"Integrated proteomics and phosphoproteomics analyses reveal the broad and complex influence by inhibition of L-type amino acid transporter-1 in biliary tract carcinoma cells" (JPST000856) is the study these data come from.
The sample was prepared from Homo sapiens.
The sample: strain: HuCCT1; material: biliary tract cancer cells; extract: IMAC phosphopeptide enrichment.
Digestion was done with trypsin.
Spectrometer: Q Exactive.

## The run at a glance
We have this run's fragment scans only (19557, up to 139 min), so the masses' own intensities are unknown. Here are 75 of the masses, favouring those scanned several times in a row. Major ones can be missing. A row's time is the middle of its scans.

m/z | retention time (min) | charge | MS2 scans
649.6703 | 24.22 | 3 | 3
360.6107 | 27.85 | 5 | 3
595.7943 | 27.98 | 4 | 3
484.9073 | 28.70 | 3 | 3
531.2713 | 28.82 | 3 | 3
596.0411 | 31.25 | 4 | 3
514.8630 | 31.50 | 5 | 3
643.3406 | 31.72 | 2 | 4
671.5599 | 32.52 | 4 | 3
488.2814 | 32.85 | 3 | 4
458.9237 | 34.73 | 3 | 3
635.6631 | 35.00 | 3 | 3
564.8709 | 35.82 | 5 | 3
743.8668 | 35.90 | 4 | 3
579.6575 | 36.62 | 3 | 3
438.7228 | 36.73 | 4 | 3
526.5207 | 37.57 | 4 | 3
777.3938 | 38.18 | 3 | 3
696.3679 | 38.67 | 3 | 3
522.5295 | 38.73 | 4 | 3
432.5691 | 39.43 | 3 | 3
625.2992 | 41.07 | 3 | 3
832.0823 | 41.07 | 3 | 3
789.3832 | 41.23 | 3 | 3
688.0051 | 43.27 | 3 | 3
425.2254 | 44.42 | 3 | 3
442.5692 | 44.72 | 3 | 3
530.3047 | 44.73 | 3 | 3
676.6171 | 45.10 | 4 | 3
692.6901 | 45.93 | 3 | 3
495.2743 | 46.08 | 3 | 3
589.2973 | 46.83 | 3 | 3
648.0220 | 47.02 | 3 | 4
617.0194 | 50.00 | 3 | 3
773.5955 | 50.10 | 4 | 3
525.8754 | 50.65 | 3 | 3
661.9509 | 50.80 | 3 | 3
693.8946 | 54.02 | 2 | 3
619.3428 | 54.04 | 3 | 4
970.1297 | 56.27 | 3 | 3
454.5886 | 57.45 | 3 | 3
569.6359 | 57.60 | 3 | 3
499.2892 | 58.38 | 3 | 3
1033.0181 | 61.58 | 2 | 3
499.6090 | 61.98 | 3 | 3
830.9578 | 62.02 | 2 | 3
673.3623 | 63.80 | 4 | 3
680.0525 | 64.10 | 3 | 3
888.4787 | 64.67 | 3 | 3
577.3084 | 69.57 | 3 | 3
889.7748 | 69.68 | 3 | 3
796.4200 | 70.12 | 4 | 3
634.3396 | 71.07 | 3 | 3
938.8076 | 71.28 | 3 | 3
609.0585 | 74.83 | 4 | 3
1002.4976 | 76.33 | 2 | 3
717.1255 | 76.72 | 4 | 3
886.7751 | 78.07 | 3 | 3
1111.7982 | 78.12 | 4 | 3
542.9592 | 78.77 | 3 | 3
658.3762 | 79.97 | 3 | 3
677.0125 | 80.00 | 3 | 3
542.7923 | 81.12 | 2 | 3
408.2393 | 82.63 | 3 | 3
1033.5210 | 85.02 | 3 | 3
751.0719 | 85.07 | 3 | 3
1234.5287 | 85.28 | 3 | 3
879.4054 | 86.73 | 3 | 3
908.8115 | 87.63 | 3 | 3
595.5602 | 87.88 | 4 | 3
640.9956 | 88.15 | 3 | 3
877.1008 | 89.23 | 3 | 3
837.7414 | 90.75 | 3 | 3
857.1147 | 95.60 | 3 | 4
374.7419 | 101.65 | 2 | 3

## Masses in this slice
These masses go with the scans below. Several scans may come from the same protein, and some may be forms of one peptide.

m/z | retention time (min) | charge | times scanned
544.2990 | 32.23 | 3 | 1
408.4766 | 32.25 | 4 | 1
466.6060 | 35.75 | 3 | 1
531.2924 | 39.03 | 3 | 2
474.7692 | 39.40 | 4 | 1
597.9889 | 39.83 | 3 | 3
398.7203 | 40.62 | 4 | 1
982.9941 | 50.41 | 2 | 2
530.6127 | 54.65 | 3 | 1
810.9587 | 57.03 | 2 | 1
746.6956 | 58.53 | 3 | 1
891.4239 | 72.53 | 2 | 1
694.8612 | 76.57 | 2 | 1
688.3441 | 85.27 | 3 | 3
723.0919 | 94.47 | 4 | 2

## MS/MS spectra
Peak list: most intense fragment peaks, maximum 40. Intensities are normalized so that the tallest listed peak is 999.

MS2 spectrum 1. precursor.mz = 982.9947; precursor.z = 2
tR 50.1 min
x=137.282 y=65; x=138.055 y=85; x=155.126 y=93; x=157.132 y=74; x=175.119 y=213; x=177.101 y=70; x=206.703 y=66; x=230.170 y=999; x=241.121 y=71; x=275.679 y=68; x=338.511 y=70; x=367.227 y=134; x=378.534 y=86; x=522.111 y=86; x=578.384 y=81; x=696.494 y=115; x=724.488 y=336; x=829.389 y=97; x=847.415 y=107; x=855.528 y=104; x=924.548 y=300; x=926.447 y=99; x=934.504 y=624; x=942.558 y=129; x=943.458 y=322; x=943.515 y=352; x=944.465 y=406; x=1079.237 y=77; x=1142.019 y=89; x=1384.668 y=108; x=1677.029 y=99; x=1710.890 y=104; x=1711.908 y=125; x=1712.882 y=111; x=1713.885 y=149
Matched peaks: 175.119 = y1 | 943.458 = y9 | 367.227 = b1 | 724.488 = b2 | 855.528 = b3 | 829.389 = y8-NH3 | 926.447 = y9-NH3 | 924.548 = b4-H3PO4 | 696.494 = a2 | 230.170 = tag ion
Plausible peptides:
- [TMT6plex]-HK[TMT6plex]MS[Phospho]PPPSGFGER - 0.85

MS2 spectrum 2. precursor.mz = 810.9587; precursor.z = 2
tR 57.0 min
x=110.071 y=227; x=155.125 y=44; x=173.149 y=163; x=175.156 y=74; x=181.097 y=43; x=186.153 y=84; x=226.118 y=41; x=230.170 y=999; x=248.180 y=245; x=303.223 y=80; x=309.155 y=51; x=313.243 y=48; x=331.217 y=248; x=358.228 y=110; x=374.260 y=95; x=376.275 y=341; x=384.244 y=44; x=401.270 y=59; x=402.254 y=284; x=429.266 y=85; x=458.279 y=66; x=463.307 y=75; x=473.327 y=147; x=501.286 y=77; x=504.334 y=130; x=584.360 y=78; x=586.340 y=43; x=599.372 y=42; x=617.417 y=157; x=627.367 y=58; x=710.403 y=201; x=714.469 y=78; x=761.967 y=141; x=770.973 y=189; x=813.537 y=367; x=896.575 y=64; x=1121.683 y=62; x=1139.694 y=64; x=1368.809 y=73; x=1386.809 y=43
Matched peaks: 376.275 = y1 | 504.334 = y2 | 617.417 = y3 | 813.537 = y5 | 331.217 = b1 | 402.254 = b2 | 627.367 = b4 | 896.575 = y6-H3PO4 | 1121.683 = y8-H3PO4 | 384.244 = b2-H2O | 710.403 = b5-H3PO4 | 303.223 = a1 | 374.260 = a2 | 599.372 = a4 | 761.967 = precursor-H3PO4++ | 226.118 = int(PQ) | 230.170 = tag ion
Plausible peptides:
- [TMT6plex]-TAPQT[Phospho]PVLQK[TMT6plex] - 0.99

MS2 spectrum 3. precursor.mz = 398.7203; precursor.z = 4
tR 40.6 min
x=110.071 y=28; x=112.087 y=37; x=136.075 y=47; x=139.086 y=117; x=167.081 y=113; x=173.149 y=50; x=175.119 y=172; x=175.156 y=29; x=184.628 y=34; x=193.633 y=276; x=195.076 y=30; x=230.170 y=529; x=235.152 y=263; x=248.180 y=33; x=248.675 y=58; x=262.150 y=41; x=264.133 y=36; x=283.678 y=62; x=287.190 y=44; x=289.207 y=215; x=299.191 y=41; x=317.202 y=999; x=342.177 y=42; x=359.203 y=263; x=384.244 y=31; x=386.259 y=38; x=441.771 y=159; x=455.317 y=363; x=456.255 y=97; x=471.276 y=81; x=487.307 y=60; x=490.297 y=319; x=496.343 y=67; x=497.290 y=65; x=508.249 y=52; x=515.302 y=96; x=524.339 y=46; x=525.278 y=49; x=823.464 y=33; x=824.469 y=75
Matched peaks: 175.119 = y1 | 262.150 = y2 | 359.203 = y3 | 456.255 = y4 | 317.202 = b1 | 515.302 = b3 | 342.177 = y3-NH3 | 525.278 = y5-H3PO4 | 441.771 = y6-H3PO4++ | 490.297 = y7-H3PO4++ | 497.290 = b3-H2O | 289.207 = a1 | 386.259 = a2 | 487.307 = a3 | 455.317 = int(PK[TMT6plex]) | 112.087 = imm. R-NH3 | 230.170 = tag ion
Plausible peptides:
- [TMT6plex]-SPTPK[TMT6plex]S[Phospho]PPSR - 0.99

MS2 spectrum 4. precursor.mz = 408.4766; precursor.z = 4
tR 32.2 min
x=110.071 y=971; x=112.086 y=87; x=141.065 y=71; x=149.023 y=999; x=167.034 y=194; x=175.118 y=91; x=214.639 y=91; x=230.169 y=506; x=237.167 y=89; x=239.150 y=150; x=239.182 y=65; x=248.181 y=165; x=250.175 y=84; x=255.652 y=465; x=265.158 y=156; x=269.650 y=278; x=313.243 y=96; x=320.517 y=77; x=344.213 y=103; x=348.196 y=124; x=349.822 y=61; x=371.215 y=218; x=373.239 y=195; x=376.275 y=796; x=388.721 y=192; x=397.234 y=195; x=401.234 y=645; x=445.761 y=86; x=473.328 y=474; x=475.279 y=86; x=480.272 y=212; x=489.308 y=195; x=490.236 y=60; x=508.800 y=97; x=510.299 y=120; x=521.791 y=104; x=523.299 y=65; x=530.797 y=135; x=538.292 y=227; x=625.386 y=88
Matched peaks: 376.275 = y1 | 473.328 = y2 | 237.167 = y2++ | 344.213 = b2 | 401.234 = b3 | 538.292 = b4 | 269.650 = b4++ | 397.234 = b6++ | 265.158 = b6+++ | 445.761 = b7++ | 388.721 = b6-NH3++ | 480.272 = b8-H3PO4++ | 530.797 = b9-H3PO4++ | 373.239 = a3 | 510.299 = a4 | 110.071 = imm. H | 112.086 = imm. R-NH3 | 230.169 = tag ion
Plausible peptides:
- [TMT6plex]-GGGHVRPS[Phospho]TPK[TMT6plex] - 0.60
- [TMT6plex]-GGGHVRPST[Phospho]PK[TMT6plex] - 0.40

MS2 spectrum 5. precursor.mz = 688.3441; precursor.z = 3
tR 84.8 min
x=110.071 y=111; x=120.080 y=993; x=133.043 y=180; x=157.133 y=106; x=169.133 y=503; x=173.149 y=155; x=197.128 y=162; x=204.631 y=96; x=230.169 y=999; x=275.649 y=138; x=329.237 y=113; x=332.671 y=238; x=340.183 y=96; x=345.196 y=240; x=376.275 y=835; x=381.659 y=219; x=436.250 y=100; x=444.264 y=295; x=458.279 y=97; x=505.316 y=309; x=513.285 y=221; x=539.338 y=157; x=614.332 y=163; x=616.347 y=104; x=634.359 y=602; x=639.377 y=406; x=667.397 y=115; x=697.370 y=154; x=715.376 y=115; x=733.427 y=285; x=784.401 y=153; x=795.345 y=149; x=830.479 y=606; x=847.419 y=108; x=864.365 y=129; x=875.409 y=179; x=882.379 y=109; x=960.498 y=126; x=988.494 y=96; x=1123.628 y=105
Matched peaks: 376.275 = y1 | 505.316 = y2 | 634.359 = y3 | 733.427 = y4 | 830.479 = y5 | 329.237 = b1 | 444.264 = b2 | 616.347 = y3-H2O | 513.285 = b3-H3PO4 | 614.332 = b4-H3PO4 | 715.376 = b5-H3PO4 | 795.345 = b5-H2O | 875.409 = b6-H3PO4 | 988.494 = b7-H3PO4 | 169.133 = int(PV-CO) | 197.128 = int(PV) | 120.080 = imm. F | 133.043 = imm. C(cam) | 230.169 = tag ion
Plausible peptides:
- [TMT6plex]-VDS[Phospho]TTC[Carbamidomethyl]LFPVEEK[TMT6plex] - 0.90

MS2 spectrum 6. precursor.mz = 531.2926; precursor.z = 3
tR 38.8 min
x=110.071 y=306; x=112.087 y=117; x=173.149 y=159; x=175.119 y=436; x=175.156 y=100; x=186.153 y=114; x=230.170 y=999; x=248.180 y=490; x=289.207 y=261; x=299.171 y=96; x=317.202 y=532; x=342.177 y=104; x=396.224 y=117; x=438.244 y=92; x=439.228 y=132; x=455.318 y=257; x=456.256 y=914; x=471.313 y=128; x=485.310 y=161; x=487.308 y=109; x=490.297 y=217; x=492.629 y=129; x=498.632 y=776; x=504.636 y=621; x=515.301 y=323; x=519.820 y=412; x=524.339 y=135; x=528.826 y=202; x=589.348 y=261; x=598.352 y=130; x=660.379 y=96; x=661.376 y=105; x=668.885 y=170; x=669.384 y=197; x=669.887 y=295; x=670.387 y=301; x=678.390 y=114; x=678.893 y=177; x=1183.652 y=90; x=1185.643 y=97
Same neutral mass as scan 3, in a different charge state, but 2 min earlier. Recurring here: scan 3's b1, b3, y1 and y4.
Matched peaks: 175.119 = y1 | 456.256 = y4 | 317.202 = b1 | 515.301 = b3 | 485.310 = b5++ | 342.177 = y3-NH3 | 438.244 = y4-H2O | 439.228 = y4-NH3 | 490.297 = y7-H3PO4++ | 589.348 = y9-H3PO4++ | 519.820 = b6-H3PO4++ | 289.207 = a1 | 487.308 = a3 | 498.632 = precursor-H3PO4+++ | 455.318 = int(PK[TMT6plex]) | 112.087 = imm. R-NH3 | 230.170 = tag ion
Plausible peptides:
- [TMT6plex]-SPTPK[TMT6plex]S[Phospho]PPSR - 0.98

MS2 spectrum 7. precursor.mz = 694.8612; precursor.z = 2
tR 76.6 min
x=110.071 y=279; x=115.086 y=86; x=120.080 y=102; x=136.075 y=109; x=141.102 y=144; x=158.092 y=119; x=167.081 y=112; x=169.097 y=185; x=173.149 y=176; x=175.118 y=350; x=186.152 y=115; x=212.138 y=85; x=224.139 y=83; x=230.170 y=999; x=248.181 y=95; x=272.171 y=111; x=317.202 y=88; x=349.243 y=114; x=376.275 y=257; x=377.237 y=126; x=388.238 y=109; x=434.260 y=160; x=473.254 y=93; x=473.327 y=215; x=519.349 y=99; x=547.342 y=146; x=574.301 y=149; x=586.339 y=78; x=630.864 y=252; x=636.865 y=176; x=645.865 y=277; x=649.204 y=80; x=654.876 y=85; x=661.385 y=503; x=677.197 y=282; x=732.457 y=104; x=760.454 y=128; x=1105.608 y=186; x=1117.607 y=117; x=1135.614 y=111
Matched peaks: 175.118 = y1 | 377.237 = b1 | 434.260 = b2 | 547.342 = b3 | 661.385 = b4 | 760.454 = b5 | 158.092 = y1-NH3 | 349.243 = a1 | 519.349 = a3 | 732.457 = a5 | 645.865 = precursor-H3PO4++ | 120.080 = imm. F | 230.170 = tag ion
Plausible peptides:
- [TMT6plex]-FGLNVSSIS[Phospho]R - 0.45
- [TMT6plex]-FGLNVSS[Phospho]ISR - 0.30
- [TMT6plex]-FGLNVS[Phospho]SISR - 0.20

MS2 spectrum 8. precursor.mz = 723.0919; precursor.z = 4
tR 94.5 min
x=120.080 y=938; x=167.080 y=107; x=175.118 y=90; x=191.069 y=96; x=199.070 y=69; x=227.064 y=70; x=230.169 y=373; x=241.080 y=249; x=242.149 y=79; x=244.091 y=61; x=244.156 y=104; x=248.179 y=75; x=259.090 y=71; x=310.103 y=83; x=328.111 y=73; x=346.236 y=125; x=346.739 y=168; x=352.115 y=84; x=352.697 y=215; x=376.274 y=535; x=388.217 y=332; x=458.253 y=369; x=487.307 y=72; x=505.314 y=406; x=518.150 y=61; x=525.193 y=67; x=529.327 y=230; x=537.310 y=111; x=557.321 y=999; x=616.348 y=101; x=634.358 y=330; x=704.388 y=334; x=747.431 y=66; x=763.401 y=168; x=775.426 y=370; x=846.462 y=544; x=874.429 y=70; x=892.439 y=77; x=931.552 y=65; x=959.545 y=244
Matched peaks: 376.274 = y1 | 505.314 = y2 | 634.358 = y3 | 763.401 = y4 | 892.439 = y5 | 458.253 = b3 | 557.321 = b4 | 704.388 = b5 | 775.426 = b6 | 846.462 = b7 | 959.545 = b8 | 487.307 = y2-H2O | 244.156 = y2-H2O++ | 616.348 = y3-H2O | 874.429 = y5-H2O | 529.327 = a4 | 747.431 = a6 | 931.552 = a8 | 241.080 = int(EE-H2O) | 242.149 = int(IQ) | 244.091 = int(QD) | 259.090 = int(EE) | 120.080 = imm. F | 230.169 = tag ion
Plausible peptides:
- [TMT6plex]-GGNVFAALIQDQS[Phospho]EEEEEEEK[TMT6plex] - 0.99

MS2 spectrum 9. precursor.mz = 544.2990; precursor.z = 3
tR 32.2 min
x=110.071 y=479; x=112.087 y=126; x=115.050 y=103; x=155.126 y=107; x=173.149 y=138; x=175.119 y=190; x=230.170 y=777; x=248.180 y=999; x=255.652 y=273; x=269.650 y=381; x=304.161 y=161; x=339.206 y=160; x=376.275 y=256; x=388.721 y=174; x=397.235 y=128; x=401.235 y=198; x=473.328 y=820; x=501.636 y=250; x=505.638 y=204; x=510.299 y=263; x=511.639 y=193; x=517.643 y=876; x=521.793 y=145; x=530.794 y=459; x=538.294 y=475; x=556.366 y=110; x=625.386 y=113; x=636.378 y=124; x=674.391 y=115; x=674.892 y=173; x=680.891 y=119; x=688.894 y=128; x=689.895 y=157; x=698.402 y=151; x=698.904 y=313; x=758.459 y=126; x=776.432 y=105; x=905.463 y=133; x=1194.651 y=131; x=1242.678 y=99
Matched peaks: 376.275 = y1 | 473.328 = y2 | 401.235 = b3 | 538.294 = b4 | 269.650 = b4++ | 397.235 = b6++ | 556.366 = y3-H3PO4 | 776.432 = b6-NH3 | 388.721 = b6-NH3++ | 530.794 = b9-H3PO4++ | 510.299 = a4 | 511.639 = precursor-H3PO4+++ | 110.071 = imm. H | 112.087 = imm. R-NH3 | 230.170 = tag ion
Plausible peptides:
- [TMT6plex]-GGGHVRPST[Phospho]PK[TMT6plex] - 0.95

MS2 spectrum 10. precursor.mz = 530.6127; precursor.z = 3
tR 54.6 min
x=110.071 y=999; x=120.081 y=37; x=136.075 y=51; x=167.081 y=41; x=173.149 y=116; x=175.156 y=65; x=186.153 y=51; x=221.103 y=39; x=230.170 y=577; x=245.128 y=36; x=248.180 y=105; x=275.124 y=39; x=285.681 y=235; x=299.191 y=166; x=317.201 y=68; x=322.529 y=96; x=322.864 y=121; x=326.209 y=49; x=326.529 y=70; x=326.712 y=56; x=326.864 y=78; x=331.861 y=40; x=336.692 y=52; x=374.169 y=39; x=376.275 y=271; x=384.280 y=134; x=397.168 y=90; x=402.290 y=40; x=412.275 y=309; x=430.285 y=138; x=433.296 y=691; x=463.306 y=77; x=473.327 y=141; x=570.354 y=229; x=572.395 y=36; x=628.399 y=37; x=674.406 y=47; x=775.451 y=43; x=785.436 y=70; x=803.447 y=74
Matched peaks: 376.275 = y1 | 433.296 = y2 | 570.354 = y3 | 285.681 = y3++ | 397.168 = b1 | 412.275 = b2-H3PO4 | 785.436 = b5-H3PO4 | 245.128 = int(PF) | 275.124 = int(HH) | 374.169 = int(PFE) | 110.071 = imm. H | 120.081 = imm. F | 230.170 = tag ion
Plausible peptides:
- [TMT6plex]-S[Phospho]IPFEHHGK[TMT6plex] - 0.99

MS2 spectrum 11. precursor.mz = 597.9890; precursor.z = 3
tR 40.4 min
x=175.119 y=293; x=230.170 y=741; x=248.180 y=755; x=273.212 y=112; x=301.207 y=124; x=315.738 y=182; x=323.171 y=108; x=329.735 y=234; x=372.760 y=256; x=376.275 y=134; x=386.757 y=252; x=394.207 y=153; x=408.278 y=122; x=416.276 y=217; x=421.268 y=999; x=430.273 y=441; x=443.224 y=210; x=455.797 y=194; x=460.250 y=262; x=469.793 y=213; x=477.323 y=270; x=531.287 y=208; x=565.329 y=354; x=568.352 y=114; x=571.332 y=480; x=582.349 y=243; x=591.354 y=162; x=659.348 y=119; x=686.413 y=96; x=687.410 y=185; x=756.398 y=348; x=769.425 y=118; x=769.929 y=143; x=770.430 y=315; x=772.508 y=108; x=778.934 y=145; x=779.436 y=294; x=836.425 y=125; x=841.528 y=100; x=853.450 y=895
Matched peaks: 175.119 = y1 | 460.250 = y4 | 531.287 = y5 | 659.348 = y6 | 756.398 = y7 | 853.450 = y8 | 301.207 = b1 | 329.735 = b2++ | 772.508 = b3 | 386.757 = b3++ | 443.224 = y4-NH3 | 836.425 = y8-NH3 | 841.528 = b4-H3PO4 | 421.268 = b4-H3PO4++ | 469.793 = b5-H3PO4++ | 582.349 = b7-H3PO4++ | 273.212 = a1 | 565.329 = precursor-H3PO4+++ | 323.171 = int(PPQ) | 394.207 = int(PPQA) | 230.170 = tag ion
Plausible peptides:
- [TMT6plex]-AK[TMT6plex]NS[Phospho]PPQAPSTR - 0.99

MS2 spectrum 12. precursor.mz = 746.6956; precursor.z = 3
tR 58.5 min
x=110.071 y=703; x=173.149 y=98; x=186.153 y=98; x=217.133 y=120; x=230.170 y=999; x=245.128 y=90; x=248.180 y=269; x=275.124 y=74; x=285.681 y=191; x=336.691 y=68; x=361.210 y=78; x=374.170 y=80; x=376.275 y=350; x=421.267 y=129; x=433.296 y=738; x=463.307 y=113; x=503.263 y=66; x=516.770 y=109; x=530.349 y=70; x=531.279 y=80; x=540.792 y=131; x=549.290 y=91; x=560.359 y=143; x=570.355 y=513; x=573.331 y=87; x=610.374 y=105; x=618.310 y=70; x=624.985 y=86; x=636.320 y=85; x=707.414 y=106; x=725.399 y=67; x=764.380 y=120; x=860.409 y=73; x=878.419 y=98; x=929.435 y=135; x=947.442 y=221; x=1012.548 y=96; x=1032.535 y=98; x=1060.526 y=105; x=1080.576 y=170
Compared with scan 10, the neutral mass is about 648.25 Da heavier. The peaks in common include that scan's y1, y2, y3 and y3++.
Matched peaks: 376.275 = y1 | 433.296 = y2 | 570.355 = y3 | 285.681 = y3++ | 707.414 = y4 | 1080.576 = y7 | 540.792 = y7++ | 361.210 = b1 | 549.290 = b3 | 636.320 = b4 | 764.380 = b5 | 878.419 = b6 | 531.279 = b3-H2O | 618.310 = b4-H2O | 860.409 = b6-H2O | 947.442 = b7-H3PO4 | 1060.526 = b8-H3PO4 | 217.133 = int(PF-CO) | 245.128 = int(PF) | 275.124 = int(HH) | 374.170 = int(PFE) | 110.071 = imm. H | 230.170 = tag ion
Plausible peptides:
- [TMT6plex]-MSTSQNS[Phospho]IPFEHHGK[TMT6plex] - 0.99

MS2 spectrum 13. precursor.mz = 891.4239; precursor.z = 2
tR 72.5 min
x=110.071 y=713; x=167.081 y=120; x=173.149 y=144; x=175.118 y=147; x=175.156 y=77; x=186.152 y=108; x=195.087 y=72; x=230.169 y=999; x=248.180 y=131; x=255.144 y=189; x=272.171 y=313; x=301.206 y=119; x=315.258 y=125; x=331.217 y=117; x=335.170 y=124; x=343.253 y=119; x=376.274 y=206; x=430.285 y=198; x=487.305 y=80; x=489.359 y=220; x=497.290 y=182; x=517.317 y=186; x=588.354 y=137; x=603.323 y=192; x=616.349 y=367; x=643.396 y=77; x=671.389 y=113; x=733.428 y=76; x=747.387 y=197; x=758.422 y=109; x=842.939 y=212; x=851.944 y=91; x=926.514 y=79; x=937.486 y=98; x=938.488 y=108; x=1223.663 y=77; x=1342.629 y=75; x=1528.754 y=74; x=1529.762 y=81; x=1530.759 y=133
Matched peaks: 175.118 = y1 | 272.171 = y2 | 603.323 = y5 | 343.253 = b1 | 430.285 = b2 | 487.305 = b3 | 616.349 = b4 | 747.387 = b5 | 255.144 = y2-NH3 | 937.486 = y9-H3PO4 | 315.258 = a1 | 588.354 = a4 | 230.169 = tag ion | 938.488 = y9-H3PO4 isotope
Plausible peptides:
- [TMT6plex]-LSGEMPPAS[Phospho]PSFPR - 0.90

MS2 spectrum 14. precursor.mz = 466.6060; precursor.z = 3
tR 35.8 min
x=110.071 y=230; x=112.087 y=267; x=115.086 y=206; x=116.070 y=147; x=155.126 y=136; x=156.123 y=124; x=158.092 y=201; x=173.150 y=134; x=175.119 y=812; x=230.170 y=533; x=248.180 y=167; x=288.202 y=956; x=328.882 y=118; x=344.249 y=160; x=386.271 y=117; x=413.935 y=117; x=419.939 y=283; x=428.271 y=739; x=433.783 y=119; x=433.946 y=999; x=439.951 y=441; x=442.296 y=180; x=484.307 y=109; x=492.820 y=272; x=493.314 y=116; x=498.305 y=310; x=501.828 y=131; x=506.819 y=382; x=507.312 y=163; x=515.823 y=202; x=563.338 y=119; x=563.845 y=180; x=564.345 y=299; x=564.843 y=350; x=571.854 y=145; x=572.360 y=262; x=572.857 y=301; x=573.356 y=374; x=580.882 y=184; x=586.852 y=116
Matched peaks: 175.119 = y1 | 288.202 = y2 | 386.271 = b1 | 158.092 = y1-NH3 | 442.296 = b4-H3PO4++ | 506.819 = b5-H3PO4++ | 433.946 = precursor-H3PO4+++ | 112.087 = imm. R-NH3 | 230.170 = tag ion
Plausible peptides:
- [TMT6plex]-RK[TMT6plex]AS[Phospho]ELR - 0.95

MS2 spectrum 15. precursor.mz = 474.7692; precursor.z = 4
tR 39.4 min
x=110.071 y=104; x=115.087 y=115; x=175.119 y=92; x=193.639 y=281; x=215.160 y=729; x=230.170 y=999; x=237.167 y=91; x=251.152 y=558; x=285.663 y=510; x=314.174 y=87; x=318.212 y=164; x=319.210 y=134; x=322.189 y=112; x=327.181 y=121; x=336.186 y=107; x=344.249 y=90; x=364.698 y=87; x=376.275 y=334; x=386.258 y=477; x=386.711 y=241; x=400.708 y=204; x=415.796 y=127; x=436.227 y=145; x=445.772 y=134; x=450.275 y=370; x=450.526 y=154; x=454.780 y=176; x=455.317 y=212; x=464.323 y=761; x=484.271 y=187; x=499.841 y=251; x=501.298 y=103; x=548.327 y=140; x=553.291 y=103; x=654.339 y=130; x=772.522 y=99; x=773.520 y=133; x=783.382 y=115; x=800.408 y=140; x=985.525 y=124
Matched peaks: 376.275 = y1 | 237.167 = y2++ | 415.796 = y3++ | 464.323 = y4++ | 499.841 = y5++ | 193.639 = b1++ | 501.298 = b2 | 251.152 = b2++ | 455.317 = y2-H2O | 484.271 = b2-NH3 | 285.663 = b3-H3PO4++ | 336.186 = b4-H3PO4++ | 800.408 = b5-H3PO4 | 400.708 = b5-H3PO4++ | 436.227 = b6-H3PO4++ | 450.275 = precursor-H3PO4++++ | 230.170 = tag ion | 450.526 = precursor-H3PO4++++ isotope
Plausible peptides:
- [TMT6plex]-RDS[Phospho]TEAPK[TMT6plex]PK[TMT6plex] - 0.95

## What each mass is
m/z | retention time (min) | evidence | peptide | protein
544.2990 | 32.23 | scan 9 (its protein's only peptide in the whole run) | [TMT6plex]-GGGHVRPST[Phospho]PK[TMT6plex] | PPP1R26 (rests on one peptide)
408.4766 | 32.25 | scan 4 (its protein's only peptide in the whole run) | [TMT6plex]-GGGHVRPS[Phospho]TPK[TMT6plex] (site uncertain) | PPP1R26 (rests on one peptide)
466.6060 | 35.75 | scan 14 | [TMT6plex]-RK[TMT6plex]AS[Phospho]ELR | GTF2F1
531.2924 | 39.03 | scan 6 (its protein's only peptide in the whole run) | [TMT6plex]-SPTPK[TMT6plex]S[Phospho]PPSR | PARVA (rests on one peptide)
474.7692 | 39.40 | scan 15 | [TMT6plex]-RDS[Phospho]TEAPK[TMT6plex]PK[TMT6plex] | INTS1
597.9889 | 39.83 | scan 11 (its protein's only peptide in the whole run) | [TMT6plex]-AK[TMT6plex]NS[Phospho]PPQAPSTR | STK11IP (rests on one peptide)
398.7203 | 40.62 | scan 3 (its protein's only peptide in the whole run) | [TMT6plex]-SPTPK[TMT6plex]S[Phospho]PPSR | PARVA (rests on one peptide)
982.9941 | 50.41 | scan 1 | [TMT6plex]-HK[TMT6plex]MS[Phospho]PPPSGFGER | RAVER1
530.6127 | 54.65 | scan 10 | [TMT6plex]-S[Phospho]IPFEHHGK[TMT6plex] | CSNK1D
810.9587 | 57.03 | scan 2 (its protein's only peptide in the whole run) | [TMT6plex]-TAPQT[Phospho]PVLQK[TMT6plex] | MYLK (rests on one peptide)
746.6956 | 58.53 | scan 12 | [TMT6plex]-MSTSQNS[Phospho]IPFEHHGK[TMT6plex] | CSNK1D
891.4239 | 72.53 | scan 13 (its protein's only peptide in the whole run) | [TMT6plex]-LSGEMPPAS[Phospho]PSFPR | L3MBTL3 (rests on one peptide)
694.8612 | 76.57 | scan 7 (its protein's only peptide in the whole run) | [TMT6plex]-FGLNVSSIS[Phospho]R (site uncertain) | SARNP (rests on one peptide)
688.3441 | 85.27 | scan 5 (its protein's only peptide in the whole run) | [TMT6plex]-VDS[Phospho]TTC[Carbamidomethyl]LFPVEEK[TMT6plex] | GFPT1 (rests on one peptide)
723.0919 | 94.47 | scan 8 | [TMT6plex]-GGNVFAALIQDQS[Phospho]EEEEEEEK[TMT6plex] | ABCF1

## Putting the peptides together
- Scans 10 and 12: 2 peptides of Isoform 2 of Casein kinase I isoform delta (CSNK1D, P48730-2). These scans cover residues 395-409 of its 409 residues.